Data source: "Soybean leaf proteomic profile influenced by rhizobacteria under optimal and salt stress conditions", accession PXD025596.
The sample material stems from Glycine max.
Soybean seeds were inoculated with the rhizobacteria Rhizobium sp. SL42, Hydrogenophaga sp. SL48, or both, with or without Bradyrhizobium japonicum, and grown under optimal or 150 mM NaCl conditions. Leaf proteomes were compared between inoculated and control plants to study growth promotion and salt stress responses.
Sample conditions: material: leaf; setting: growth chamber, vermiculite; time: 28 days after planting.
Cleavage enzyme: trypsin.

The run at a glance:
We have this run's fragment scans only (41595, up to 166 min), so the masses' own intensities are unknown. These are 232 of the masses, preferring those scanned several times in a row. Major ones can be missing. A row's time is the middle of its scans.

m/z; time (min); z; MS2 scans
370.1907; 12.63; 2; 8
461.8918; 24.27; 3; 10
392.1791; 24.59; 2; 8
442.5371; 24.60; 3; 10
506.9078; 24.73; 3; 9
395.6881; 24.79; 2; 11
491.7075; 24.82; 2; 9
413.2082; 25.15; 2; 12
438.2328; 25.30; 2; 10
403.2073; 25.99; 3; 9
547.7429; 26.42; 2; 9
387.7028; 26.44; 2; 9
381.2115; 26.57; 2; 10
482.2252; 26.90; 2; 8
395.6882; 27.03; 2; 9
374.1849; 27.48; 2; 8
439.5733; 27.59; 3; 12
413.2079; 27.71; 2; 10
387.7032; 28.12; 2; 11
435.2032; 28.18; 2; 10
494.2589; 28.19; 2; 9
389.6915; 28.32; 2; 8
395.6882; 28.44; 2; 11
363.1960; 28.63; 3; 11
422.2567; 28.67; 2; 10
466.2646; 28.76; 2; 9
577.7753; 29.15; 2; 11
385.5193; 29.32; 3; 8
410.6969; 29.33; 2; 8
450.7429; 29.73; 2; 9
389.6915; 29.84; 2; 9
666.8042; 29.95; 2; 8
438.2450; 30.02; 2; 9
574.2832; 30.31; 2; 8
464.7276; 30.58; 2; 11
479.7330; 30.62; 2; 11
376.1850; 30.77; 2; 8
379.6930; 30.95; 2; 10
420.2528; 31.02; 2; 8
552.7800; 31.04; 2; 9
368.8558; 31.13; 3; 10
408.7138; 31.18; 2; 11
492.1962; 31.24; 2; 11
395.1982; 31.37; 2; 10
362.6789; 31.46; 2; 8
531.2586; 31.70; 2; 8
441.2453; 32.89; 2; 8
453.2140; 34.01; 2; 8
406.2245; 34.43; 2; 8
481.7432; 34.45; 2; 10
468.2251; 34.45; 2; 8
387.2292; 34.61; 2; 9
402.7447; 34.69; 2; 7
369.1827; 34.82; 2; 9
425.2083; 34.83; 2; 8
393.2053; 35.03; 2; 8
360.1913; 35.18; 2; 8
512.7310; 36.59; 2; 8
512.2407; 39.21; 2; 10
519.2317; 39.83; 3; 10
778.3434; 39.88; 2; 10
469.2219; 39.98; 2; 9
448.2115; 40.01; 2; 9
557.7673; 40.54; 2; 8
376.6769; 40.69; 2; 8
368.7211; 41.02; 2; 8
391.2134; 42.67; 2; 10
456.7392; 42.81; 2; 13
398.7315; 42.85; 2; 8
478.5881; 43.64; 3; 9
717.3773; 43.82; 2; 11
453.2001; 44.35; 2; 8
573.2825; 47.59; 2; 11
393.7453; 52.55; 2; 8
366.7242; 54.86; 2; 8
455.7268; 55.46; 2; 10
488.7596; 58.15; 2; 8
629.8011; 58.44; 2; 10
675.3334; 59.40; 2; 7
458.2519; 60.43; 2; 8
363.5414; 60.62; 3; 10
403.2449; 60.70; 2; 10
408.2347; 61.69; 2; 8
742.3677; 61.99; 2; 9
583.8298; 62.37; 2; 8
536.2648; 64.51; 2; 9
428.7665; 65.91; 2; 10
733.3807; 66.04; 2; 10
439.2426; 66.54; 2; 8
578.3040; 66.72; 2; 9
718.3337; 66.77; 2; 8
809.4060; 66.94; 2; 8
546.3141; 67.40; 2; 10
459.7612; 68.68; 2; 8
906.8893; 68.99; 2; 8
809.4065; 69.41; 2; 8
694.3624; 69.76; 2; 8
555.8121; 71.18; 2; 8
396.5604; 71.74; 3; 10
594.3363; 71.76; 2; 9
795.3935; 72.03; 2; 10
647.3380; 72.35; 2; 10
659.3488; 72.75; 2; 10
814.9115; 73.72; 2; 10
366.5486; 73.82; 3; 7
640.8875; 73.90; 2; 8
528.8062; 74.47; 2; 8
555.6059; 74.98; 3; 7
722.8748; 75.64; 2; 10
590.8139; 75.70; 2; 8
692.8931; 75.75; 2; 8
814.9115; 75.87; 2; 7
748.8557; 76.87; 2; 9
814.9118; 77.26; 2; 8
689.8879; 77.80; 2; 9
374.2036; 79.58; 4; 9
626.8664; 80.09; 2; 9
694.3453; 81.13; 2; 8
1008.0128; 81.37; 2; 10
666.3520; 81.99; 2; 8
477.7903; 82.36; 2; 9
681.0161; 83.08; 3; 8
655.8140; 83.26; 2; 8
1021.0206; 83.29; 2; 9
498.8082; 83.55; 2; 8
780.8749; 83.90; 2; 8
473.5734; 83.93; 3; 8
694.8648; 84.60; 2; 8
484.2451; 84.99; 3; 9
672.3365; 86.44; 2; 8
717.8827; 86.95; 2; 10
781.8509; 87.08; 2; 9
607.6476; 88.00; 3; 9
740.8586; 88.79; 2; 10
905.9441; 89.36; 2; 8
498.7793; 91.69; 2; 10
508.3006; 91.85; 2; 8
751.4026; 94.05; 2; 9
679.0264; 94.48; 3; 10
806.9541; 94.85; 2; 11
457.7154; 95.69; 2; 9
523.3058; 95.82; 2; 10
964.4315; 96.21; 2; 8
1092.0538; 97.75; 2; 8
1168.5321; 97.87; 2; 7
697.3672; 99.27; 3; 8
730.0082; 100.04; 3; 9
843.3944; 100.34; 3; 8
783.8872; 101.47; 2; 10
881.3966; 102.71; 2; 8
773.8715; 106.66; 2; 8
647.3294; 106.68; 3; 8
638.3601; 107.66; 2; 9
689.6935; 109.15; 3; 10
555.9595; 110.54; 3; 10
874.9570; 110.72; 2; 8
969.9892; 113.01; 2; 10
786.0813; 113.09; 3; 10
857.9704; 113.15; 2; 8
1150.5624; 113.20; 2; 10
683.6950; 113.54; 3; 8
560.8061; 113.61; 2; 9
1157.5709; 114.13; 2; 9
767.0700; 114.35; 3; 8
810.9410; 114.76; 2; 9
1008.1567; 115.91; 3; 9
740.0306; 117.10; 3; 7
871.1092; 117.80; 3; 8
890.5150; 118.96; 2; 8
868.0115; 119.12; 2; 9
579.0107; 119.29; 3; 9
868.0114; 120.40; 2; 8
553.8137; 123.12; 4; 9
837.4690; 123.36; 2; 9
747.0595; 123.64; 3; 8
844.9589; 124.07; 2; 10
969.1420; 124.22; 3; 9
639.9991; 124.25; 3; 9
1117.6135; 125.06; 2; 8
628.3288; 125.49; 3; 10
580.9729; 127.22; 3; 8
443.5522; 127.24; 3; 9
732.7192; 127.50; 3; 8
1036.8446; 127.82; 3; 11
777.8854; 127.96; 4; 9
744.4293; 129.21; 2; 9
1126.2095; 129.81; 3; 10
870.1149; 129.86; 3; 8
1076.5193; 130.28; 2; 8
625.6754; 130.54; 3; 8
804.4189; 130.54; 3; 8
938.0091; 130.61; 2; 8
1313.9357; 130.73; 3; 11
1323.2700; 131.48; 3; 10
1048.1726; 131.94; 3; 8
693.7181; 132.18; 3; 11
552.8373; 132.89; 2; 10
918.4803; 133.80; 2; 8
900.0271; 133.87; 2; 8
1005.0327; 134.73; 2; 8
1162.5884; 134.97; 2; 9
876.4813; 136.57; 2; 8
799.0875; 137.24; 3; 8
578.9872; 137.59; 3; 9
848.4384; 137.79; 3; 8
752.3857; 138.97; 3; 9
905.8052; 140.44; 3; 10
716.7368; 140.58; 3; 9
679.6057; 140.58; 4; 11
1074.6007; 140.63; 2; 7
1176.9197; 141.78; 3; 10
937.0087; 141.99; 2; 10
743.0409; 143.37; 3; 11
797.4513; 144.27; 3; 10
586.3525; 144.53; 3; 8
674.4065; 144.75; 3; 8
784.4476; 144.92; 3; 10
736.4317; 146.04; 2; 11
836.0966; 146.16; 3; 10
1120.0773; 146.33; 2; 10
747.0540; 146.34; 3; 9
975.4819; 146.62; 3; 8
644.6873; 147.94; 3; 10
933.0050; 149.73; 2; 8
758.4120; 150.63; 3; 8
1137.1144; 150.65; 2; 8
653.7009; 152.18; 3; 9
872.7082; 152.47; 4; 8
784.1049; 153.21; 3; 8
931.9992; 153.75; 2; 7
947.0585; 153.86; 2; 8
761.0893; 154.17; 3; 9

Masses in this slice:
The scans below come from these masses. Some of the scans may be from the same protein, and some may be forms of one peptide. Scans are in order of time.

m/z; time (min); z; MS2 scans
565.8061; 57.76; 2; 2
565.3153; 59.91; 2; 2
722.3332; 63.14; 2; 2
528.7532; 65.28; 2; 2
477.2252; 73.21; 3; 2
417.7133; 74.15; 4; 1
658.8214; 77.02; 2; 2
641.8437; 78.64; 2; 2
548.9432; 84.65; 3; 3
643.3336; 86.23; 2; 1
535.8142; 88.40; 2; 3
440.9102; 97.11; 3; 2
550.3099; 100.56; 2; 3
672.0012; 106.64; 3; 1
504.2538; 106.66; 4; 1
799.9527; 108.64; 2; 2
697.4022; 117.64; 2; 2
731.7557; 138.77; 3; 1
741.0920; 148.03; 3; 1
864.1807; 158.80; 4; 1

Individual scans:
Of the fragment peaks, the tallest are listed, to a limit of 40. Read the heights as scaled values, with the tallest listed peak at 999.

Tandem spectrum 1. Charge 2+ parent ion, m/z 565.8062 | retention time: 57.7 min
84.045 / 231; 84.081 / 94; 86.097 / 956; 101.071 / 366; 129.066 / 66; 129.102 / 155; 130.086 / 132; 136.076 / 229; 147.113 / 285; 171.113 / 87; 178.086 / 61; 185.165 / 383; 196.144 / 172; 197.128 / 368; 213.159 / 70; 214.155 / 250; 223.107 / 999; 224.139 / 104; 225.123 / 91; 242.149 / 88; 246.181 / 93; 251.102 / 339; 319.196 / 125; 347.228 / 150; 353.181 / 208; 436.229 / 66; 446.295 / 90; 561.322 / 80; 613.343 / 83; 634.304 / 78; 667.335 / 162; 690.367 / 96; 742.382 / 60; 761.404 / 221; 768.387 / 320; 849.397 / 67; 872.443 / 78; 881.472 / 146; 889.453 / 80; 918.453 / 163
Best candidate: QLQAEDVTVK
Posterior probability: 99%
Other possibilities: none
Source protein: Small ribosomal subunit protein bS1c (LOC100812847, C6T883)
Fragment annotation: 86.097 -> immonium L/I | 101.071 -> a1 | 147.113 -> y1 | 214.155 -> a2 | 84.045 -> immonium E-H2O | 761.404 -> y7 | 353.181 -> b3-NH3 | 129.102 -> y1-H2O | 347.228 -> y3 | 130.086 -> y1-NH3 | 224.139 -> b2-H2O | 690.367 -> y6 | 84.081 -> immonium K-NH3 | 246.181 -> y2 | 225.123 -> b2-NH3 | 446.295 -> y4 | 242.149 -> b2 | 561.322 -> y5 | 889.453 -> y8 | 872.443 -> y8-NH3 | 436.229 -> y8-H2O++
Likely interfering peptide: SYITGYQATK (2+, m/z 566.29): 251.102 -> b2 | 319.196 -> y3 | 667.335 -> y6 | 768.387 -> y7 | 881.472 -> y8

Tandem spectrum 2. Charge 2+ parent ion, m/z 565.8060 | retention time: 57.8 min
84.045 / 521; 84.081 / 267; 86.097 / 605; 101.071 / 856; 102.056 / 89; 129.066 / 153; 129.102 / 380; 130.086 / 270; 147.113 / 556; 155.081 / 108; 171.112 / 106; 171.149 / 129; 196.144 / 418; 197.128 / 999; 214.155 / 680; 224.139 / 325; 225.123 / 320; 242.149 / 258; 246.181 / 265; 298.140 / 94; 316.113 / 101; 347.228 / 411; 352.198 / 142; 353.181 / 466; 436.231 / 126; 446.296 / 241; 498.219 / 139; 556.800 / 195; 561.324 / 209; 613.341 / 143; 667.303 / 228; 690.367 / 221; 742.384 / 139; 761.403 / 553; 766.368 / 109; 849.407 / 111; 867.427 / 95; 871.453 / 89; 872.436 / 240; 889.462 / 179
Same precursor as scan 1 and at about the same time. Recurring here: that scan's y1, y2, y3, y4, y5, y6, y7 and y8.
Best candidate: QLQAEDVTVK
Posterior probability: 99%
Other possibilities: none
Source protein: Small ribosomal subunit protein bS1c (LOC100812847, C6T883)
Fragment annotation: 101.071 -> a1 | 214.155 -> a2 | 86.097 -> immonium L/I | 147.113 -> y1 | 761.403 -> y7 | 84.045 -> immonium E-H2O | 353.181 -> b3-NH3 | 347.228 -> y3 | 129.102 -> y1-H2O | 224.139 -> b2-H2O | 225.123 -> b2-NH3 | 130.086 -> y1-NH3 | 84.081 -> immonium K-NH3 | 246.181 -> y2 | 242.149 -> b2 | 446.296 -> y4 | 872.436 -> y8-NH3 | 667.303 -> b6-H2O | 690.367 -> y6 | 561.324 -> y5 | 556.800 -> precursor-H2O++ | 889.462 -> y8 | 352.198 -> b3-H2O | 436.231 -> y8-H2O++ | 766.368 -> b7-H2O | 316.113 -> internal AED | 867.427 -> b8-H2O | 102.056 -> immonium E | 871.453 -> y8-H2O

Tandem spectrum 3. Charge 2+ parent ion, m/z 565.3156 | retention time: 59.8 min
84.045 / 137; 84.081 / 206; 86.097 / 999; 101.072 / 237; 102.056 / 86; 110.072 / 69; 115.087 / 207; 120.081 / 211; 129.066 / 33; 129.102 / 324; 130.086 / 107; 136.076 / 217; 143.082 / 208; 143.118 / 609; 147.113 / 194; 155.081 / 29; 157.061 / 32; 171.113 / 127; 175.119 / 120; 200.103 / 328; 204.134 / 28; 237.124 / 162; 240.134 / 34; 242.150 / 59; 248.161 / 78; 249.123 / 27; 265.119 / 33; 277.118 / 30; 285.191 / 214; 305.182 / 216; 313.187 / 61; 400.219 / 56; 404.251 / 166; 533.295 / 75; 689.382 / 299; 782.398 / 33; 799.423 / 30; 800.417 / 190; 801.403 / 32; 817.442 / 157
Best candidate: AAGIQGVEVGTK
Posterior probability: 99%
Other possibilities: none
Source protein: RRM domain-containing protein (LOC100820344, I1LMC1)
Fragment annotation: 86.097 -> immonium L/I | 143.118 -> internal GI-CO | 200.103 -> b3 | 129.102 -> y1-H2O | 689.382 -> y7 | 101.072 -> immonium Q | 305.182 -> y3 | 285.191 -> a4 | 143.082 -> b2 | 115.087 -> a2 | 84.081 -> immonium K-NH3 | 147.113 -> y1 | 800.417 -> y8-NH3 | 404.251 -> y4 | 817.442 -> y8 | 84.045 -> immonium E-H2O | 171.113 -> internal GI | 130.086 -> y1-NH3 | 102.056 -> immonium E | 248.161 -> y2 | 533.295 -> y5 | 313.187 -> b4 | 242.150 -> internal IQ | 400.219 -> y8-H2O++ | 129.066 -> internal AG | 799.423 -> y8-H2O

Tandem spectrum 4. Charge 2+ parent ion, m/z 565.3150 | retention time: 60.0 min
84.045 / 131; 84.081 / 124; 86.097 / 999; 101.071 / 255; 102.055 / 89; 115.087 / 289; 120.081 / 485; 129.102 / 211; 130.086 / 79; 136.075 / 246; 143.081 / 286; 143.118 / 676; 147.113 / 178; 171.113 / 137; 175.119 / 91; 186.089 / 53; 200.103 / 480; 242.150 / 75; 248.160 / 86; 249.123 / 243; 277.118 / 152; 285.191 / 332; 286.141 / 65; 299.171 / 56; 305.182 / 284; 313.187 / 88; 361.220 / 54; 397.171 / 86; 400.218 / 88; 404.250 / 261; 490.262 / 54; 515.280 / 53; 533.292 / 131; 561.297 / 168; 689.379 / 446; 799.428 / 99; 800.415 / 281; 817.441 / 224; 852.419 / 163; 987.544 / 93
The same precursor as scan 3 and at about the same time. Shared peaks include scan 3's b4, y1, y2, y3, y4, y5, y7 and y8.
Best candidate: AAGIQGVEVGTK
Posterior probability: 99%
Other possibilities: none
Source protein: RRM domain-containing protein (LOC100820344, I1LMC1)
Fragment annotation: 86.097 -> immonium L/I | 143.118 -> internal GI-CO | 200.103 -> b3 | 689.379 -> y7 | 285.191 -> a4 | 115.087 -> a2 | 143.081 -> b2 | 305.182 -> y3 | 800.415 -> y8-NH3 | 404.250 -> y4 | 101.071 -> immonium Q | 817.441 -> y8 | 129.102 -> y1-H2O | 147.113 -> y1 | 171.113 -> internal GI | 84.045 -> immonium E-H2O | 533.292 -> y5 | 84.081 -> immonium K-NH3 | 799.428 -> y8-H2O | 987.544 -> y10 | 102.055 -> immonium E | 400.218 -> y8-H2O++ | 313.187 -> b4 | 248.160 -> y2 | 130.086 -> y1-NH3 | 242.150 -> internal IQ | 286.141 -> internal GVE | 299.171 -> internal GIQ | 515.280 -> y5-H2O | 186.089 -> internal QG
Likely interfering peptide: FEYQAEVSR (2+, m/z 564.77): 175.119 -> y1 | 277.118 -> b2 | 361.220 -> y3 | 490.262 -> y4 | 561.297 -> y5 | 852.419 -> y7

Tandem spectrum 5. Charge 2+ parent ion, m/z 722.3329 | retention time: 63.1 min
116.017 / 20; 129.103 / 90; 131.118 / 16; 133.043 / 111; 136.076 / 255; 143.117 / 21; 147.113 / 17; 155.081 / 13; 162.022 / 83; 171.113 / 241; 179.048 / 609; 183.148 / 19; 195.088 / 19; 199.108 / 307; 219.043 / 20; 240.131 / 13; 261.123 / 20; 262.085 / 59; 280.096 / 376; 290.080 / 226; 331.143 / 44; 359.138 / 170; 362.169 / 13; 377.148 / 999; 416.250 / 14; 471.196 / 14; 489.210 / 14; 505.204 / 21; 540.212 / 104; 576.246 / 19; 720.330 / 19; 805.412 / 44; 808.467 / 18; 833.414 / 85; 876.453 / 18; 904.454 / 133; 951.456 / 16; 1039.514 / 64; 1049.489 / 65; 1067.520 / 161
Best candidate: KTVSSC[Carbamidomethyl]GIAYPTC[Carbamidomethyl]
Posterior probability: 99%
Other possibilities: none
Source protein: Bifunctional inhibitor/plant lipid transfer protein/seed storage helical domain-containing protein (LOC100306479, A0A0R0FHG0)
Fragment annotation: 377.148 -> y3 | 179.048 -> y1 | 280.096 -> y2 | 199.108 -> internal PT | 136.076 -> immonium Y | 171.113 -> internal GI | 359.138 -> y3-H2O | 1067.520 -> b10 | 904.454 -> b9 | 133.043 -> immonium C(cam) | 540.212 -> y4 | 833.414 -> b8 | 262.085 -> y2-H2O | 331.143 -> internal C[Carbamidomethyl]GI | 143.117 -> internal GI-CO | 261.123 -> internal YP | 720.330 -> b7 | 416.250 -> b4 | 362.169 -> internal YPT

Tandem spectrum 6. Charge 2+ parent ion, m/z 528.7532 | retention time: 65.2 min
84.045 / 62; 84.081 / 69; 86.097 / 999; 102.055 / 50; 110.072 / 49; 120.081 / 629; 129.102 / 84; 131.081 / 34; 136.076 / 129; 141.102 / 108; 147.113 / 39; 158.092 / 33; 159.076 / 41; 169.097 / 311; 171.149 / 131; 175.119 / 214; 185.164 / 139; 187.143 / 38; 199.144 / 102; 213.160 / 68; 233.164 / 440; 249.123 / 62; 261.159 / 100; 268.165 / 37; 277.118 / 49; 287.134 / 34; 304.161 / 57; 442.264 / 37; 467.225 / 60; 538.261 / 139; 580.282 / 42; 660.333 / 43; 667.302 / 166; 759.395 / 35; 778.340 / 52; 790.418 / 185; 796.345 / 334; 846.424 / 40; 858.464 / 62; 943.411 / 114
Best candidate: LFEEAYER
Posterior probability: 99%
Other possibilities: none
Source protein: Small ribosomal subunit protein bS1c (LOC100812847, C6T883)
Fragment annotation: 86.097 -> immonium L/I | 120.081 -> immonium F | 233.164 -> a2 | 796.345 -> y6 | 175.119 -> y1 | 667.302 -> y5 | 538.261 -> y4 | 136.076 -> immonium Y | 943.411 -> y7 | 261.159 -> b2 | 84.045 -> immonium E-H2O | 249.123 -> internal FE-CO | 467.225 -> y3 | 304.161 -> y2 | 778.340 -> y6-H2O | 102.055 -> immonium E | 277.118 -> internal FE | 287.134 -> y2-NH3 | 158.092 -> y1-NH3

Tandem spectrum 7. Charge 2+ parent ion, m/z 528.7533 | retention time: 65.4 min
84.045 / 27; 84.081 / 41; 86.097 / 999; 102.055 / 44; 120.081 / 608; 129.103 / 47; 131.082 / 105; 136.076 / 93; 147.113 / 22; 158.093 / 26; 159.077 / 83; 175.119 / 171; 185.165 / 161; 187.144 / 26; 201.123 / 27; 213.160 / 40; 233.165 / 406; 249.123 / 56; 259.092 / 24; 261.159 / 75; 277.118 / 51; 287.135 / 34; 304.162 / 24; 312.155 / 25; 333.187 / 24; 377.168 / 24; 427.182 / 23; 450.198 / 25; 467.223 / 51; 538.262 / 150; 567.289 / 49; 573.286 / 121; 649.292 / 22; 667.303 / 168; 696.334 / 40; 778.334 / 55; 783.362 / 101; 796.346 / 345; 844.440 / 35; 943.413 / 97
Same precursor as scan 6 and at about the same time. The peaks in common include scan 6's b2, y1, y2, y3, y4, y5, y6 and y7.
Best candidate: LFEEAYER
Posterior probability: 99%
Other possibilities: none
Source protein: Small ribosomal subunit protein bS1c (LOC100812847, C6T883)
Fragment annotation: 86.097 -> immonium L/I | 120.081 -> immonium F | 233.165 -> a2 | 796.346 -> y6 | 175.119 -> y1 | 667.303 -> y5 | 538.262 -> y4 | 943.413 -> y7 | 136.076 -> immonium Y | 261.159 -> b2 | 249.123 -> internal FE-CO | 778.334 -> y6-H2O | 277.118 -> internal FE | 467.223 -> y3 | 102.055 -> immonium E | 287.135 -> y2-NH3 | 84.045 -> immonium E-H2O | 158.093 -> y1-NH3 | 450.198 -> y3-NH3 | 304.162 -> y2 | 259.092 -> internal EE | 649.292 -> y5-H2O

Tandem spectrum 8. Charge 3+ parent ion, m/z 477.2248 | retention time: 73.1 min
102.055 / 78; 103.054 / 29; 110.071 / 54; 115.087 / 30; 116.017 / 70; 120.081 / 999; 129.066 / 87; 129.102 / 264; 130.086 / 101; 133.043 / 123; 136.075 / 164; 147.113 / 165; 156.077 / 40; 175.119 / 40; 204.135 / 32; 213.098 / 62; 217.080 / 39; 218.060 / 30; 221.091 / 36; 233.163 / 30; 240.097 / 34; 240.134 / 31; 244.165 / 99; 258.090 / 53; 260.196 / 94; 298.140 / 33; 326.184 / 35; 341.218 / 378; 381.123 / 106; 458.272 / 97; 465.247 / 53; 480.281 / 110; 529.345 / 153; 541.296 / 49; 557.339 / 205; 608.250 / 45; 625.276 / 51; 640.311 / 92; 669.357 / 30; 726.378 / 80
Best candidate: EQKPC[Carbamidomethyl]FC[Carbamidomethyl]GYLK
Posterior probability: 90%
Other possibilities: none
Source protein: Bifunctional inhibitor/plant lipid transfer protein/seed storage helical domain-containing protein (LOC100306479, A0A0R0FHG0)
Fragment annotation: 120.081 -> immonium F | 129.102 -> y1-H2O | 147.113 -> y1 | 136.075 -> immonium Y | 133.043 -> immonium C(cam) | 480.281 -> y4 | 381.123 -> internal C[Carbamidomethyl]GY | 130.086 -> y1-NH3 | 260.196 -> y2 | 640.311 -> y5 | 102.055 -> a1 | 258.090 -> internal PC[Carbamidomethyl] | 465.247 -> b4-H2O | 625.276 -> b5-H2O | 221.091 -> internal GY | 240.097 -> b2-H2O | 218.060 -> internal C[Carbamidomethyl]G
Likely interfering peptide: RLTSVFGGAAEPPK (3+, m/z 477.26): 244.165 -> y2 | 341.218 -> y3 | 458.272 -> b4 | 541.296 -> y5 | 557.339 -> b5 | 669.357 -> y7 | 726.378 -> y8

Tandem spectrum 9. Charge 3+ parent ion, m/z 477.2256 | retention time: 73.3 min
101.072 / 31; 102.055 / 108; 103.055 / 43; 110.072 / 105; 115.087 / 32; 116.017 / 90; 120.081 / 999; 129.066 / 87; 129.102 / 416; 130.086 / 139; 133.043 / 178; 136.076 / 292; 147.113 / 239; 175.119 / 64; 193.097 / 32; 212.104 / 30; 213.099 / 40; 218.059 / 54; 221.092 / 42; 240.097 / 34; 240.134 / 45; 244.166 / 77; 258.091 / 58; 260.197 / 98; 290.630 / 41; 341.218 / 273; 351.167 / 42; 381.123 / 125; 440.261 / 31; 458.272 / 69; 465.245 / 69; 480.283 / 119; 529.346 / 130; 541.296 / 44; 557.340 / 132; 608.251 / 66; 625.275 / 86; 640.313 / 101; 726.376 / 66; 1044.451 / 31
Same precursor as scan 8 and at about the same time. Shared peaks include that scan's y1, y2, y4 and y5.
Best candidate: EQKPC[Carbamidomethyl]FC[Carbamidomethyl]GYLK
Posterior probability: 99%
Other possibilities: none
Source protein: Bifunctional inhibitor/plant lipid transfer protein/seed storage helical domain-containing protein (LOC100306479, A0A0R0FHG0)
Fragment annotation: 120.081 -> immonium F | 129.102 -> y1-H2O | 136.076 -> immonium Y | 147.113 -> y1 | 133.043 -> immonium C(cam) | 130.086 -> y1-NH3 | 381.123 -> internal C[Carbamidomethyl]GY | 480.283 -> y4 | 102.055 -> a1 | 640.313 -> y5 | 260.197 -> y2 | 625.275 -> b5-H2O | 465.245 -> b4-H2O | 258.091 -> internal PC[Carbamidomethyl] | 218.059 -> internal C[Carbamidomethyl]G | 221.092 -> internal GY | 240.097 -> b2-H2O | 193.097 -> internal GY-CO | 101.072 -> immonium Q
Likely interfering peptide: RLTSVFGGAAEPPK (3+, m/z 477.26): 244.166 -> y2 | 341.218 -> y3 | 458.272 -> b4 | 541.296 -> y5 | 557.340 -> b5 | 726.376 -> y8

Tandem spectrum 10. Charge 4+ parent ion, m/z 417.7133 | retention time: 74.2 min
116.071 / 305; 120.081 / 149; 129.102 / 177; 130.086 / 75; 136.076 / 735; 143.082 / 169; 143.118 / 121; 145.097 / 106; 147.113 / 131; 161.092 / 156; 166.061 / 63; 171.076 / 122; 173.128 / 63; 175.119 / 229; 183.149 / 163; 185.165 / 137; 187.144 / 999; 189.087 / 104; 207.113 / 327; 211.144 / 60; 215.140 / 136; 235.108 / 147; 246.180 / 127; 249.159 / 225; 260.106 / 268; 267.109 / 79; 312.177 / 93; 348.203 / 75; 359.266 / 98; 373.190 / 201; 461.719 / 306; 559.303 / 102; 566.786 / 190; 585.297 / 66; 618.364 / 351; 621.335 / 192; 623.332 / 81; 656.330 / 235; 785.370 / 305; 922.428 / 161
Best candidate: STAYLPLHEAC[Carbamidomethyl]IHR
Posterior probability: 99%
Other possibilities: none
Source protein: a variant or close relative of Small ribosomal subunit protein bS1c (LOC100812847, C6T883)
Fragment annotation: 136.076 -> immonium Y | 461.719 -> y7++ | 785.370 -> y6 | 656.330 -> y5 | 175.119 -> y1 | 566.786 -> y9++ | 922.428 -> y7 | 161.092 -> a2 | 171.076 -> b2-H2O | 189.087 -> b2 | 312.177 -> y2 | 623.332 -> y10++ | 348.203 -> internal PLH | 585.297 -> y4

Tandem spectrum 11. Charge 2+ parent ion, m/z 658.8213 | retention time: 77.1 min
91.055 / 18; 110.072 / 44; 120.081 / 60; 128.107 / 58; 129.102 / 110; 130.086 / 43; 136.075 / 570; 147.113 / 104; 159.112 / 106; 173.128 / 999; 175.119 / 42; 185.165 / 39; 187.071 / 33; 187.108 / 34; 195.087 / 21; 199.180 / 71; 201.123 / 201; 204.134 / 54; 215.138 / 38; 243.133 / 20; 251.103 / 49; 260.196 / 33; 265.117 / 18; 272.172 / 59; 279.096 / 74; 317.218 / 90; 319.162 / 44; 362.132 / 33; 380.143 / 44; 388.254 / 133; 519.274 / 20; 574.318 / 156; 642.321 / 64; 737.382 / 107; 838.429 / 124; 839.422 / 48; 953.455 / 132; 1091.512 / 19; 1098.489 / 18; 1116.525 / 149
Best candidate: SIYDTYGEAGLK
Posterior probability: 99%
Other possibilities: none
Source protein: J domain-containing protein (LOC100786143, I1LNJ9)
Fragment annotation: 173.128 -> a2 | 136.075 -> immonium Y | 201.123 -> b2 | 574.318 -> y6 | 1116.525 -> y10 | 388.254 -> y4 | 953.455 -> y9 | 838.429 -> y8 | 129.102 -> y1-H2O | 737.382 -> y7 | 147.113 -> y1 | 317.218 -> y3 | 279.096 -> internal YD | 251.103 -> internal YD-CO | 380.143 -> internal YDT | 130.086 -> y1-NH3 | 260.196 -> y2 | 187.071 -> internal GE | 362.132 -> internal YDT-H2O | 265.117 -> internal TY

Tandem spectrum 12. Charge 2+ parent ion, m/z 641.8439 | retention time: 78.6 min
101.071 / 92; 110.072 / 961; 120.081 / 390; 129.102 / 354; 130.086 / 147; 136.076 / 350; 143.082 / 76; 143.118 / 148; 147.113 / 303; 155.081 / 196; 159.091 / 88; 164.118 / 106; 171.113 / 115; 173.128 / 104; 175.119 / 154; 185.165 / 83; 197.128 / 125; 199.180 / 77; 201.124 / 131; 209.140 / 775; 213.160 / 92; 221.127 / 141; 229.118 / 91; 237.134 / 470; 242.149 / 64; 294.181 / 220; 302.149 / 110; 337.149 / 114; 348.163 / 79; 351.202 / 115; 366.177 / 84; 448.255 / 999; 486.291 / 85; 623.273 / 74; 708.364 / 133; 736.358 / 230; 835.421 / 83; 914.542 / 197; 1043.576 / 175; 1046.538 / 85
Best candidate: HVEEAGLVPGFK
Posterior probability: 99%
Other possibilities: none
Source protein: Small ribosomal subunit protein bS1c (LOC100812847, C6T883)
Fragment annotation: 448.255 -> y4 | 110.072 -> immonium H | 209.140 -> a2 | 237.134 -> b2 | 120.081 -> immonium F | 129.102 -> y1-H2O | 147.113 -> y1 | 736.358 -> b7 | 294.181 -> y2 | 155.081 -> internal PG | 143.118 -> internal GL-CO | 130.086 -> y1-NH3 | 708.364 -> a7 | 201.124 -> internal VE-CO | 197.128 -> internal VP | 171.113 -> internal GL | 351.202 -> y3 | 302.149 -> internal PGF | 213.160 -> internal LV | 229.118 -> internal VE | 366.177 -> b3 | 185.165 -> internal LV-CO | 835.421 -> b8 | 348.163 -> b3-H2O | 623.273 -> b6 | 242.149 -> internal AGL

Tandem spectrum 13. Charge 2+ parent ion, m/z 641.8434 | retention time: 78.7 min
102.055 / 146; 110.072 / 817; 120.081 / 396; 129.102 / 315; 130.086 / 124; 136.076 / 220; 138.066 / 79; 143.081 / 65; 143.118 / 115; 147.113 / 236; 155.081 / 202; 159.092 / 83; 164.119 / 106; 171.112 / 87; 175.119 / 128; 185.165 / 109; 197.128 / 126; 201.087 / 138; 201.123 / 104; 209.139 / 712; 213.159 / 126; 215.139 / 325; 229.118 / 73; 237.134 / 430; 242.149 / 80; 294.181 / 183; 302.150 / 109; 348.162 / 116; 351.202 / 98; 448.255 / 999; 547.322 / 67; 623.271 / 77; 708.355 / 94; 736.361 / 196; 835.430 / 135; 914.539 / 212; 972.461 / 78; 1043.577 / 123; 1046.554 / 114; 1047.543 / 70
The same precursor as scan 12 and at about the same time. Recurring here: scan 12's b2, b6, b7, b8, y1, y2, y3 and y4.
Best candidate: HVEEAGLVPGFK
Posterior probability: 99%
Other possibilities: none
Source protein: Small ribosomal subunit protein bS1c (LOC100812847, C6T883)
Fragment annotation: 448.255 -> y4 | 110.072 -> immonium H | 209.139 -> a2 | 237.134 -> b2 | 120.081 -> immonium F | 129.102 -> y1-H2O | 147.113 -> y1 | 155.081 -> internal PG | 736.361 -> b7 | 294.181 -> y2 | 102.055 -> immonium E | 201.087 -> internal EA | 835.430 -> b8 | 197.128 -> internal VP | 213.159 -> internal LV | 130.086 -> y1-NH3 | 348.162 -> b3-H2O | 143.118 -> internal GL-CO | 1046.554 -> y10 | 185.165 -> internal LV-CO | 302.150 -> internal PGF | 201.123 -> internal VE-CO | 351.202 -> y3 | 171.112 -> internal GL | 242.149 -> internal AGL | 623.271 -> b6 | 229.118 -> internal VE | 547.322 -> y5

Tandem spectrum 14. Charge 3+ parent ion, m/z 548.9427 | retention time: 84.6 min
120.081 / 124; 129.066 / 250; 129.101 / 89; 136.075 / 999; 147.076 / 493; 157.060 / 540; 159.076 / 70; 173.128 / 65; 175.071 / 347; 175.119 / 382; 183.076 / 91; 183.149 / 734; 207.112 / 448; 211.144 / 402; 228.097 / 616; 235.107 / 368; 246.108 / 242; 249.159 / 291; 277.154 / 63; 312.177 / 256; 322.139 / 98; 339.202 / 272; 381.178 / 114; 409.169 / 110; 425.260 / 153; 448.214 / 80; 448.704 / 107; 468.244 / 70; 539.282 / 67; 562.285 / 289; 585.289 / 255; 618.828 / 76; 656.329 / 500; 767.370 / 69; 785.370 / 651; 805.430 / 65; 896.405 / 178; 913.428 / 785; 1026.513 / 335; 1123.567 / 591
Best candidate: SSAYLPLQEAC[Carbamidomethyl]IHR
Posterior probability: 99%
Other possibilities: none
Source protein: Small ribosomal subunit protein bS1c (LOC100812847, C6T883)
Fragment annotation: 136.075 -> immonium Y | 913.428 -> y7 | 183.149 -> internal LP-CO | 785.370 -> y6 | 228.097 -> b3-H2O | 1123.567 -> y9 | 157.060 -> b2-H2O | 656.329 -> y5 | 147.076 -> a2 | 207.112 -> internal AY-CO | 211.144 -> internal LP | 175.119 -> y1 | 235.107 -> internal AY | 175.071 -> b2 | 1026.513 -> y8 | 249.159 -> internal YL-CO | 562.285 -> y9++ | 339.202 -> internal PLQ | 312.177 -> y2 | 585.289 -> y4 | 246.108 -> b3 | 896.405 -> y7-NH3 | 425.260 -> y3 | 381.178 -> a4 | 409.169 -> b4 | 448.704 -> y7-NH3++ | 322.139 -> internal SAY | 448.214 -> y7-H2O++ | 618.828 -> y10++ | 159.076 -> internal SA | 468.244 -> internal PLQE | 539.282 -> internal PLQEA | 277.154 -> internal YL

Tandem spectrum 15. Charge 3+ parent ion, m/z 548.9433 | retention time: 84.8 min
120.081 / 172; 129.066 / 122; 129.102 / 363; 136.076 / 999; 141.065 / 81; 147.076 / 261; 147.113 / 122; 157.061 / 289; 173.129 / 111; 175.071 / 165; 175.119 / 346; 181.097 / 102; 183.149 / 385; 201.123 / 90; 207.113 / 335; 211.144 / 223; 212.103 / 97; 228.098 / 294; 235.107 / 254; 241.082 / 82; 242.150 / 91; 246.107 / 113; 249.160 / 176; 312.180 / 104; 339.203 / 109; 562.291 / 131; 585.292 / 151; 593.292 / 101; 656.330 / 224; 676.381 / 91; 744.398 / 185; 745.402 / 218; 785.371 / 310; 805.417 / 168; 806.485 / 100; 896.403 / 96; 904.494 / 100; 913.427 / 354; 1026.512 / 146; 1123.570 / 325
The same precursor as scan 14 and at about the same time. Shared peaks include scan 14's y2, y4, y5, y6, y7, y8, y9 and y9++.
Best candidate: SSAYLPLQEAC[Carbamidomethyl]IHR
Posterior probability: 99%
Other possibilities: none
Source protein: Small ribosomal subunit protein bS1c (LOC100812847, C6T883)
Fragment annotation: 136.076 -> immonium Y | 183.149 -> internal LP-CO | 913.427 -> y7 | 175.119 -> y1 | 207.113 -> internal AY-CO | 1123.570 -> y9 | 785.371 -> y6 | 228.098 -> b3-H2O | 157.061 -> b2-H2O | 147.076 -> a2 | 235.107 -> internal AY | 656.330 -> y5 | 211.144 -> internal LP | 175.071 -> b2 | 585.292 -> y4 | 1026.512 -> y8 | 562.291 -> y9++ | 246.107 -> b3 | 339.203 -> internal PLQ | 312.180 -> y2 | 896.403 -> y7-NH3 | 242.150 -> internal LQ

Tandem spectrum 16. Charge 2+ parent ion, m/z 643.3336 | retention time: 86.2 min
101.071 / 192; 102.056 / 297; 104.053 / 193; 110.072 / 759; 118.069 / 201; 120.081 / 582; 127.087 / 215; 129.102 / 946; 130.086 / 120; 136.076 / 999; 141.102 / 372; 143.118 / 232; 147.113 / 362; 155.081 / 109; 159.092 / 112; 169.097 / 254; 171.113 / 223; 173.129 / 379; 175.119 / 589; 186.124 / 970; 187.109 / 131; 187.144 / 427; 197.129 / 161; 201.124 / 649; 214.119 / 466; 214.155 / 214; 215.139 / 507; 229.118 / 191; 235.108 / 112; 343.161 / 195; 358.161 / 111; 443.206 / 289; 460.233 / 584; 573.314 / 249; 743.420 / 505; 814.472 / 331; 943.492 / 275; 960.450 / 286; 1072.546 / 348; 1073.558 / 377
Best candidate: NVEEAGIIPGMR
Posterior probability: 99%
Other possibilities: none
Source protein: a variant or close relative of Small ribosomal subunit protein bS1c (LOC100812847, C6T883)
Fragment annotation: 186.124 -> a2 | 175.119 -> y1 | 460.233 -> y4 | 743.420 -> y7 | 214.119 -> b2 | 1073.558 -> y10 13C | 1072.546 -> y10 | 814.472 -> y8 | 102.056 -> immonium E | 443.206 -> y4-NH3 | 943.492 -> y9 | 573.314 -> y5 | 343.161 -> b3 | 104.053 -> immonium M | 358.161 -> internal VEE

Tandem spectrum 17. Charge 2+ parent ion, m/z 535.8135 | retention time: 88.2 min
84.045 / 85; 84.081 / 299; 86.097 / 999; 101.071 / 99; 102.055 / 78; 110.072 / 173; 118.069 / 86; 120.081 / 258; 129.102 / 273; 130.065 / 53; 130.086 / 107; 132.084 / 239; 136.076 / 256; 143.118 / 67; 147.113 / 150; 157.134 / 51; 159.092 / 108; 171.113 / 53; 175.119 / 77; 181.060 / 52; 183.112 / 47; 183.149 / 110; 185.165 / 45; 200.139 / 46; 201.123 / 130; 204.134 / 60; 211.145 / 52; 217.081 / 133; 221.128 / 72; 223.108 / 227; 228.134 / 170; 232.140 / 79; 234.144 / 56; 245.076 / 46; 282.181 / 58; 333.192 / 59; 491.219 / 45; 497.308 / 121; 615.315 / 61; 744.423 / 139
Best candidate: GGLVAQVEGLK
Posterior probability: 90%
Other possibilities: none
Source protein: a variant or close relative of Small ribosomal subunit protein bS1c (LOC100812847, C6T883)
Fragment annotation: 86.097 -> immonium L/I | 84.081 -> immonium K-NH3 | 129.102 -> y1-H2O | 228.134 -> b3 | 147.113 -> y1 | 744.423 -> y7 | 130.086 -> y1-NH3 | 101.071 -> immonium Q | 84.045 -> immonium E-H2O | 102.055 -> immonium E | 200.139 -> a3

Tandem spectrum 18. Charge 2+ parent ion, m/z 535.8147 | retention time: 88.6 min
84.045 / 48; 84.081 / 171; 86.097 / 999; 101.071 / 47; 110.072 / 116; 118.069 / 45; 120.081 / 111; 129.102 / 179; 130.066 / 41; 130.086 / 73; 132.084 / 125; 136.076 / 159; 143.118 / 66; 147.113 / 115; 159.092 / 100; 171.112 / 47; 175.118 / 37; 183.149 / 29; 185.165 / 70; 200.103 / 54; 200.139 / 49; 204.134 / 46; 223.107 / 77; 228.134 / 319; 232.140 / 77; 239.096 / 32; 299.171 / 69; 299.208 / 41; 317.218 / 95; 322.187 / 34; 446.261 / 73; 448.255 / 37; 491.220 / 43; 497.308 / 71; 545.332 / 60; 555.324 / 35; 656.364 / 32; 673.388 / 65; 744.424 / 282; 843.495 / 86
The same precursor as scan 17 and at about the same time. Shared peaks include that scan's b3, y1 and y7.
Best candidate: GGLVAQVEGLK
Posterior probability: 99%
Other possibilities: none
Source protein: a variant or close relative of Small ribosomal subunit protein bS1c (LOC100812847, C6T883)
Fragment annotation: 86.097 -> immonium L/I | 228.134 -> b3 | 744.424 -> y7 | 129.102 -> y1-H2O | 84.081 -> immonium K-NH3 | 147.113 -> y1 | 317.218 -> y3 | 843.495 -> y8 | 446.261 -> y4 | 130.086 -> y1-NH3 | 299.171 -> internal VAQ | 143.118 -> internal GL-CO | 673.388 -> y6 | 545.332 -> y5 | 200.103 -> internal AQ | 200.139 -> a3 | 84.045 -> immonium E-H2O | 101.071 -> immonium Q | 171.112 -> internal GL | 299.208 -> y3-H2O | 656.364 -> y6-NH3

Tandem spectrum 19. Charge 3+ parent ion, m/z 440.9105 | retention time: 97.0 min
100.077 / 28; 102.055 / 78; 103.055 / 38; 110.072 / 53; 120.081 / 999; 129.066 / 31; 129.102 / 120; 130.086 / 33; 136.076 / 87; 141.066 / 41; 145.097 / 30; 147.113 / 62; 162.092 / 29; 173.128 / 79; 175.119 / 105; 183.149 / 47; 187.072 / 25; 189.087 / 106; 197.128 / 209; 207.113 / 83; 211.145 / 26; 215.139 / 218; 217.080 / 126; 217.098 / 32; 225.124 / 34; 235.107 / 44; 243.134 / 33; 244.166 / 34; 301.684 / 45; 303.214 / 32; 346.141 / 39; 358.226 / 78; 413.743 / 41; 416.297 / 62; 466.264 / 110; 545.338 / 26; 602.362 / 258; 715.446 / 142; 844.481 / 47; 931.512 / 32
Best candidate: ELFSELGELKR
Posterior probability: 99%
Other possibilities: none
Source protein: RRM domain-containing protein (LOC100820344, I1LMC1)
Fragment annotation: 120.081 -> immonium F | 602.362 -> y5 | 215.139 -> a2 | 715.446 -> y6 | 217.080 -> internal SE | 466.264 -> y8++ | 189.087 -> internal SE-CO | 175.119 -> y1 | 207.113 -> internal FS-CO | 358.226 -> y6++ | 102.055 -> a1 | 416.297 -> y3 | 844.481 -> y7 | 301.684 -> y5++ | 235.107 -> internal FS | 413.743 -> y7-H2O++ | 225.124 -> b2-H2O | 243.134 -> b2 | 303.214 -> y2 | 931.512 -> y8 | 217.098 -> internal FS-H2O | 545.338 -> y4 | 187.072 -> internal GE

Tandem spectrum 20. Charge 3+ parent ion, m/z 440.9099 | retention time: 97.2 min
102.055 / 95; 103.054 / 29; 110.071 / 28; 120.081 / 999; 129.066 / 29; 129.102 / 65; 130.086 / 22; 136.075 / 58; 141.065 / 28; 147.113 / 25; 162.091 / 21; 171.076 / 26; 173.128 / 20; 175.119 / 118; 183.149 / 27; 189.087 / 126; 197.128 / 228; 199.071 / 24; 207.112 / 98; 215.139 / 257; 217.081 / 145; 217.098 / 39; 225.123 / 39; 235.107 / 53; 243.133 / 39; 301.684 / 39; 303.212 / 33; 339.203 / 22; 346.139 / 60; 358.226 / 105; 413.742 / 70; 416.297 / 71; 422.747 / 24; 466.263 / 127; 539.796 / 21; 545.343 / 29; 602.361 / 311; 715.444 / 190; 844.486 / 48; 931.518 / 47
Same precursor as scan 19 and at about the same time. Shared peaks include scan 19's y4, y5, y5++, y6, y6++, y7, y8 and y8++.
Best candidate: ELFSELGELKR
Posterior probability: 99%
Other possibilities: none
Source protein: RRM domain-containing protein (LOC100820344, I1LMC1)
Fragment annotation: 120.081 -> immonium F | 602.361 -> y5 | 215.139 -> a2 | 715.444 -> y6 | 217.081 -> internal SE | 466.263 -> y8++ | 189.087 -> internal SE-CO | 175.119 -> y1 | 358.226 -> y6++ | 207.112 -> internal FS-CO | 102.055 -> a1 | 416.297 -> y3 | 413.742 -> y7-H2O++ | 235.107 -> internal FS | 844.486 -> y7 | 931.518 -> y8 | 217.098 -> internal FS-H2O | 225.123 -> b2-H2O | 301.684 -> y5++ | 243.133 -> b2 | 303.212 -> y2 | 545.343 -> y4 | 199.071 -> internal SE-H2O | 422.747 -> y7++ | 539.796 -> y9++

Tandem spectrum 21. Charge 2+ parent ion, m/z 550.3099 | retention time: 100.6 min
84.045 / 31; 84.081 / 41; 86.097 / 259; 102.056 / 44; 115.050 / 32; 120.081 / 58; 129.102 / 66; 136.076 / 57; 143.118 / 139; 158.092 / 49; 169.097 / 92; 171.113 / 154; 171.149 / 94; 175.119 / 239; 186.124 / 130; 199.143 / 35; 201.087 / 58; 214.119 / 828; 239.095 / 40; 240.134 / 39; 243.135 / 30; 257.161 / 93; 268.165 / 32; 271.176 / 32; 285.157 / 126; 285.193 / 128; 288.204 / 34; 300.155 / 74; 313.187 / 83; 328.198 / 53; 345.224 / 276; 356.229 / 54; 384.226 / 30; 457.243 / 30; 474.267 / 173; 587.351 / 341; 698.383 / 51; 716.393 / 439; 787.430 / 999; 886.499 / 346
Best candidate: GGVVAELEGLR
Posterior probability: 99%
Other possibilities: none
Source protein: Small ribosomal subunit protein bS1c (LOC100812847, C6T883)
Fragment annotation: 787.430 -> y7 | 214.119 -> b3 | 716.393 -> y6 | 886.499 -> y8 | 587.351 -> y5 | 345.224 -> y3 | 86.097 -> immonium L/I | 175.119 -> y1 | 474.267 -> y4 | 171.113 -> internal VA | 143.118 -> internal VA-CO | 186.124 -> a3 | 285.193 -> a4 | 171.149 -> internal VV-CO | 313.187 -> b4 | 300.155 -> internal VAE | 201.087 -> internal AE | 356.229 -> a5 | 328.198 -> y3-NH3 | 698.383 -> y6-H2O | 158.092 -> y1-NH3 | 102.056 -> immonium E | 199.143 -> internal VV | 288.204 -> y2 | 115.050 -> b2 | 271.176 -> y2-NH3 | 84.045 -> immonium E-H2O | 243.135 -> internal EL | 384.226 -> b5 | 457.243 -> y4-NH3

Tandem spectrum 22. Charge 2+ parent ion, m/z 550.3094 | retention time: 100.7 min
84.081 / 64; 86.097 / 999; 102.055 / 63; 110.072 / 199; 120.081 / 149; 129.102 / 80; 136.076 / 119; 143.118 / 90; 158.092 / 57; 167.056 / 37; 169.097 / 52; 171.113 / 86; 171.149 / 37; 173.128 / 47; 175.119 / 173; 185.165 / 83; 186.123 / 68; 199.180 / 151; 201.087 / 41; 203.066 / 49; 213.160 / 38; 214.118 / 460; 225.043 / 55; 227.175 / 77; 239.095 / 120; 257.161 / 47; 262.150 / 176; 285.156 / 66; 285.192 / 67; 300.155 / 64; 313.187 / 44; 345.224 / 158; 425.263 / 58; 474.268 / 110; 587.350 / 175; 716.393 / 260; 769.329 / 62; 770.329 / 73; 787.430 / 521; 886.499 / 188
Same precursor as scan 21 and at about the same time. Shared peaks include that scan's b4, y1, y3, y4, y5, y6, y7 and y8.
Best candidate: GGVVAELEGLR
Posterior probability: 99%
Other possibilities: none
Source protein: Small ribosomal subunit protein bS1c (LOC100812847, C6T883)
Fragment annotation: 86.097 -> immonium L/I | 787.430 -> y7 | 214.118 -> b3 | 716.393 -> y6 | 886.499 -> y8 | 587.350 -> y5 | 175.119 -> y1 | 345.224 -> y3 | 474.268 -> y4 | 143.118 -> internal VA-CO | 171.113 -> internal VA | 186.123 -> a3 | 285.192 -> a4 | 300.155 -> internal VAE | 102.055 -> immonium E | 158.092 -> y1-NH3 | 313.187 -> b4 | 201.087 -> internal AE

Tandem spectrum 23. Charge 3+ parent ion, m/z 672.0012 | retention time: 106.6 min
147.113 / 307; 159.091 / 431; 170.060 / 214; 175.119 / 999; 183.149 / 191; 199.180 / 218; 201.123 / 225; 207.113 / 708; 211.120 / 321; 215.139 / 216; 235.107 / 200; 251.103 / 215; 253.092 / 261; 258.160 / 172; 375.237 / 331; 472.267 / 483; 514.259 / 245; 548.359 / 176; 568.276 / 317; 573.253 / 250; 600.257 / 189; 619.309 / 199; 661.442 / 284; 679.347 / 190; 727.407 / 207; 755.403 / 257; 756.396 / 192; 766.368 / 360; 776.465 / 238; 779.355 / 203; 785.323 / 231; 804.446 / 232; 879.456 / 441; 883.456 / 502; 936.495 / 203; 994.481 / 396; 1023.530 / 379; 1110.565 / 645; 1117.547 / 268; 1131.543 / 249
Best candidate: ARPFPWQHDLFEDSLR
Posterior probability: 99%
Other possibilities: none
Source protein: RRM domain-containing protein (LOC100820344, I1LMC1)
Fragment annotation: 175.119 -> y1 | 883.456 -> b7 | 472.267 -> b4 | 879.456 -> y7 | 159.091 -> immonium W | 994.481 -> y8 | 766.368 -> y6 | 375.237 -> y3 | 211.120 -> b2-NH3 | 568.276 -> b9++ | 1117.547 -> b9-H2O | 253.092 -> internal HD | 755.403 -> b6 | 1131.543 -> y9 | 201.123 -> internal SL | 727.407 -> a6 | 619.309 -> y5

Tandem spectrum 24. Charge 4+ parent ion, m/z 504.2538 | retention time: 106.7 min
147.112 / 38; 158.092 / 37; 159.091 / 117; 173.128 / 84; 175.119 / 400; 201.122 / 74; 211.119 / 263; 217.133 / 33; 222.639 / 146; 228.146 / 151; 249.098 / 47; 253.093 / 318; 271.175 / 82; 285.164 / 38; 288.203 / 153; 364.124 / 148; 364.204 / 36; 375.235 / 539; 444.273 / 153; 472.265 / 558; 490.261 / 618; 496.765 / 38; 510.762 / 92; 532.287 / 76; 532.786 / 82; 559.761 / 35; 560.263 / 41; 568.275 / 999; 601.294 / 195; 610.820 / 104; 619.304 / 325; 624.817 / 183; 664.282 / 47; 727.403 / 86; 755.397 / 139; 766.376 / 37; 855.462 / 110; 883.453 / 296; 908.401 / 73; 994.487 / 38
Same neutral mass as scan 23, at another charge and at about the same time. The peaks in common include scan 23's b6, b7, b9++, y1, y3, y5, y6 and y8.
Best candidate: ARPFPWQHDLFEDSLR
Posterior probability: 99%
Other possibilities: none
Source protein: RRM domain-containing protein (LOC100820344, I1LMC1)
Fragment annotation: 568.275 -> b9++ | 490.261 -> y4 | 472.265 -> b4 | 375.235 -> y3 | 175.119 -> y1 | 619.304 -> y5 | 253.093 -> internal HD | 883.453 -> b7 | 211.119 -> b2-NH3 | 601.294 -> y5-H2O | 624.817 -> b10++ | 444.273 -> a4 | 288.203 -> y2 | 228.146 -> b2 | 755.397 -> b6 | 159.091 -> immonium W | 855.462 -> a7 | 510.762 -> b8++ | 727.403 -> a6 | 173.128 -> internal SL-CO | 271.175 -> y2-NH3 | 201.122 -> internal SL | 664.282 -> internal PWQHD | 560.263 -> b9-NH3++ 13C | 285.164 -> b5++ | 994.487 -> y8 | 158.092 -> y1-NH3 | 766.376 -> y6 | 559.761 -> b9-NH3++

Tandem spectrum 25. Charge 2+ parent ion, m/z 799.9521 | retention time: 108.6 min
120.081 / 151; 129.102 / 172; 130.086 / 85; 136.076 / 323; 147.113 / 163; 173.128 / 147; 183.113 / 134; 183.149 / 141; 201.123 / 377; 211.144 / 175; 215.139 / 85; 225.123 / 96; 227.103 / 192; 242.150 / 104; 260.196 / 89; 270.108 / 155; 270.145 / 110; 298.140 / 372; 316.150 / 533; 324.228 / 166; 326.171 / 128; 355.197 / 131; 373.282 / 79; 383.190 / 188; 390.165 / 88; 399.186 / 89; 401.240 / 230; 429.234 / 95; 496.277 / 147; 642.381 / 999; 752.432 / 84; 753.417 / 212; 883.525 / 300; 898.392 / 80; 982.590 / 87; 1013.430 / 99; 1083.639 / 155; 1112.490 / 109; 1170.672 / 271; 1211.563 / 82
Best candidate: VTDISTVLQPGDILK
Posterior probability: 99%
Other possibilities: none
Source protein: Small ribosomal subunit protein bS1c (LOC100812847, C6T883)
Fragment annotation: 642.381 -> y6 | 316.150 -> b3 | 201.123 -> b2 | 298.140 -> b3-H2O | 883.525 -> y8 | 1170.672 -> y11 | 401.240 -> a4 | 753.417 -> y7-NH3 | 383.190 -> internal PGDI | 129.102 -> y1-H2O | 147.113 -> y1 | 1083.639 -> y10 | 270.108 -> internal PGD | 173.128 -> a2 | 496.277 -> internal PGDIL | 183.113 -> b2-H2O | 242.150 -> internal LQ | 429.234 -> b4 | 260.196 -> y2 | 982.590 -> y9 | 130.086 -> y1-NH3 | 752.432 -> y7-H2O | 373.282 -> y3
Likely interfering peptide: YPEVVDFYDYYK (2+, m/z 800.86): 390.165 -> b3 | 898.392 -> y6 | 1013.430 -> y7 | 1112.490 -> y8 | 1211.563 -> y9

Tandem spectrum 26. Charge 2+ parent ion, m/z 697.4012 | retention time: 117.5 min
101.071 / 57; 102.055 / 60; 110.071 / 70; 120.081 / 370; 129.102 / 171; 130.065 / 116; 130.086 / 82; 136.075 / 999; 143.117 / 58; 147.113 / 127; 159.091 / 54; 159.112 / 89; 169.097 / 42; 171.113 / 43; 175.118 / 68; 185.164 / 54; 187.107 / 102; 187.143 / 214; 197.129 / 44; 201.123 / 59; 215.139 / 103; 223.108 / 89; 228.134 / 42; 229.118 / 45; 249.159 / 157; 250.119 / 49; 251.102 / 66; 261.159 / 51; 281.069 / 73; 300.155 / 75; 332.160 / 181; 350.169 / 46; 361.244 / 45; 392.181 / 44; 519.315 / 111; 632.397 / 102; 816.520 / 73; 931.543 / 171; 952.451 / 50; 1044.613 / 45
Best candidate: VSYIDAILGTTIK
Posterior probability: 99%
Other possibilities: none
Source protein: J domain-containing protein (LOC100786143, I1LNJ9)
Fragment annotation: 136.075 -> immonium Y | 187.143 -> internal TI-CO | 332.160 -> b3-H2O | 931.543 -> y9 | 129.102 -> y1-H2O | 147.113 -> y1 | 519.315 -> y5 | 215.139 -> internal TI | 187.107 -> b2 | 632.397 -> y6 | 223.108 -> internal SY-CO | 159.112 -> a2 | 130.086 -> y1-NH3 | 300.155 -> internal IDA | 816.520 -> y8 | 251.102 -> internal SY | 201.123 -> internal ID-CO | 143.117 -> internal LG-CO | 350.169 -> b3 | 361.244 -> y3 | 229.118 -> internal ID | 197.129 -> internal TI-H2O | 392.181 -> internal YID | 171.113 -> internal LG | 169.097 -> b2-H2O

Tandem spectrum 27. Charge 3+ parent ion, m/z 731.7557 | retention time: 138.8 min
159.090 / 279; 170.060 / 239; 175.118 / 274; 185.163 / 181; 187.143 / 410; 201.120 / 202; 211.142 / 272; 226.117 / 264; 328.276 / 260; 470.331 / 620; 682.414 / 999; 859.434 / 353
Best candidate: KGGSPGDLFVVIEVIPDPILK
Posterior probability: 60%
Other possibilities: something unlisted 40%
Source protein: a variant or close relative of J domain-containing protein (LOC100786143, I1LNJ9), if the peptide is right
Fragment annotation: 682.414 -> y6 | 470.331 -> y4 | 187.143 -> y3++ | 859.434 -> b9 | 211.142 -> internal IP | 226.117 -> b3-NH3

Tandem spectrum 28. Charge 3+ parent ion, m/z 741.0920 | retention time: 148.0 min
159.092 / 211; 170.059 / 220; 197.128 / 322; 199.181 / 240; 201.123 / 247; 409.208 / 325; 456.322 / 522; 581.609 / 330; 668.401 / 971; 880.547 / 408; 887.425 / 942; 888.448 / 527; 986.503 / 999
Best candidate: RGGSPGDLFVILEVIPDPVLK
Posterior probability: 90%
Other possibilities: none
Source protein: J domain-containing protein (LOC100786143, I1LNJ9)
Fragment annotation: 986.503 -> b10 | 668.401 -> y6 | 887.425 -> b9 | 456.322 -> y4 | 880.547 -> y8 | 409.208 -> internal PDPV | 197.128 -> internal PV

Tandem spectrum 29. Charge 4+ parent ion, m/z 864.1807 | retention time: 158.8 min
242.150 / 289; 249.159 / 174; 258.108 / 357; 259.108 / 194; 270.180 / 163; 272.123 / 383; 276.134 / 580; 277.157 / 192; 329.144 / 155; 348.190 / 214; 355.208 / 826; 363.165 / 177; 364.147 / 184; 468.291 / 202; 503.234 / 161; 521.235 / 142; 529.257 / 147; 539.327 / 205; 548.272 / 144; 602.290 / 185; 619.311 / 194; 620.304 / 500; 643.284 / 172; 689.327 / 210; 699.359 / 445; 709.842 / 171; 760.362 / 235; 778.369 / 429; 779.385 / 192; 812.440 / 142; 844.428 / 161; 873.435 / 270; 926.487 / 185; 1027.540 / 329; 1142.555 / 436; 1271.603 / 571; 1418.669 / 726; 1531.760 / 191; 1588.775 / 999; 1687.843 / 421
Best candidate: FQSSAVSALQEAAEAYLVGLFEDTNLC[Carbamidomethyl]AIHAK
Posterior probability: 99%
Other possibilities: none
Source protein: a variant or close relative of Core Histone H2A/H2B/H3 domain-containing protein (A0A2K7IFN0)
Fragment annotation: 1588.775 -> y14 | 355.208 -> y3 | 1418.669 -> y12 | 276.134 -> b2 | 1271.603 -> y11 | 620.304 -> b6 | 699.359 -> y6 | 1142.555 -> y10 | 778.369 -> b8 | 1687.843 -> y15 | 272.123 -> internal EAA | 258.108 -> internal QE | 1027.540 -> y9 | 242.150 -> internal LQ | 873.435 -> b9-H2O | 760.362 -> b8-H2O | 348.190 -> internal AYL | 689.327 -> b7-H2O | 539.327 -> y5 | 468.291 -> y4 | 259.108 -> b2-NH3 | 1531.760 -> y13 | 602.290 -> b6-H2O | 926.487 -> y8 | 364.147 -> internal EAY | 363.165 -> b3 | 709.842 -> y12++ | 270.180 -> internal LVG | 844.428 -> y15++ | 329.144 -> internal QEA | 521.235 -> b5 | 812.440 -> y7

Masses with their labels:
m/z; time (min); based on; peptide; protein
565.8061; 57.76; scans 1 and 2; QLQAEDVTVK; Small ribosomal subunit protein bS1c (C6T883)
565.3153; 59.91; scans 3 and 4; AAGIQGVEVGTK; RRM domain-containing protein (I1LMC1)
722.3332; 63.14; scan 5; KTVSSC[Carbamidomethyl]GIAYPTC[Carbamidomethyl]; Bifunctional inhibitor/plant lipid transfer protein/seed storage helical domain-containing protein (A0A0R0FHG0)
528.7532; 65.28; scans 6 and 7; LFEEAYER; Small ribosomal subunit protein bS1c (C6T883)
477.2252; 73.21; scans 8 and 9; EQKPC[Carbamidomethyl]FC[Carbamidomethyl]GYLK; Bifunctional inhibitor/plant lipid transfer protein/seed storage helical domain-containing protein (A0A0R0FHG0)
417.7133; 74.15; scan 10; STAYLPLHEAC[Carbamidomethyl]IHR; a variant or close relative of Small ribosomal subunit protein bS1c (C6T883)
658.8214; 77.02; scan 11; SIYDTYGEAGLK; J domain-containing protein (I1LNJ9)
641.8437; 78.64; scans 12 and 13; HVEEAGLVPGFK; Small ribosomal subunit protein bS1c (C6T883)
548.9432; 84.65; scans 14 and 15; SSAYLPLQEAC[Carbamidomethyl]IHR; Small ribosomal subunit protein bS1c (C6T883)
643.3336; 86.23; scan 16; NVEEAGIIPGMR; a variant or close relative of Small ribosomal subunit protein bS1c (C6T883)
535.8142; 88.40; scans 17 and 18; GGLVAQVEGLK; a variant or close relative of Small ribosomal subunit protein bS1c (C6T883)
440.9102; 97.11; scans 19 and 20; ELFSELGELKR; RRM domain-containing protein (I1LMC1)
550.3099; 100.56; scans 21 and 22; GGVVAELEGLR; Small ribosomal subunit protein bS1c (C6T883)
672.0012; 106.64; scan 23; ARPFPWQHDLFEDSLR; RRM domain-containing protein (I1LMC1)
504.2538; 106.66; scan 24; ARPFPWQHDLFEDSLR; RRM domain-containing protein (I1LMC1)
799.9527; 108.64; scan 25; VTDISTVLQPGDILK; Small ribosomal subunit protein bS1c (C6T883)
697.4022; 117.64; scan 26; VSYIDAILGTTIK; J domain-containing protein (I1LNJ9)
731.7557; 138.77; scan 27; KGGSPGDLFVVIEVIPDPILK (uncertain); a variant or close relative of J domain-containing protein (I1LNJ9), if the peptide is right
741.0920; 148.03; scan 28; RGGSPGDLFVILEVIPDPVLK; J domain-containing protein (I1LNJ9)
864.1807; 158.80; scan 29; FQSSAVSALQEAAEAYLVGLFEDTNLC[Carbamidomethyl]AIHAK; a variant or close relative of Core Histone H2A/H2B/H3 domain-containing protein (A0A2K7IFN0)

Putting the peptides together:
- Scans 1, 2, 6, 7, 10, 12, 13, 14, 15, 16, 17, 18, 21, 22 and 25: 9 peptides of Small ribosomal subunit protein bS1c (LOC100812847, C6T883) or of its close relatives.
- Scans 3, 4, 19, 20, 23 and 24: 3 peptides of RRM domain-containing protein (LOC100820344, I1LMC1). These scans cover residues 90-117 and 134-144 of its 298 residues.
- Scans 5, 8 and 9: 2 peptides of Bifunctional inhibitor/plant lipid transfer protein/seed storage helical domain-containing protein (LOC100306479, A0A0R0FHG0). These scans cover residues 58-68 and 83-95 of its 95 residues.
- Scans 11, 26 and 28: 3 peptides of J domain-containing protein (LOC100786143, I1LNJ9). These scans cover residues 142-153, 318-338 and 350-362 of its 440 residues. Scan 27 may belong here too.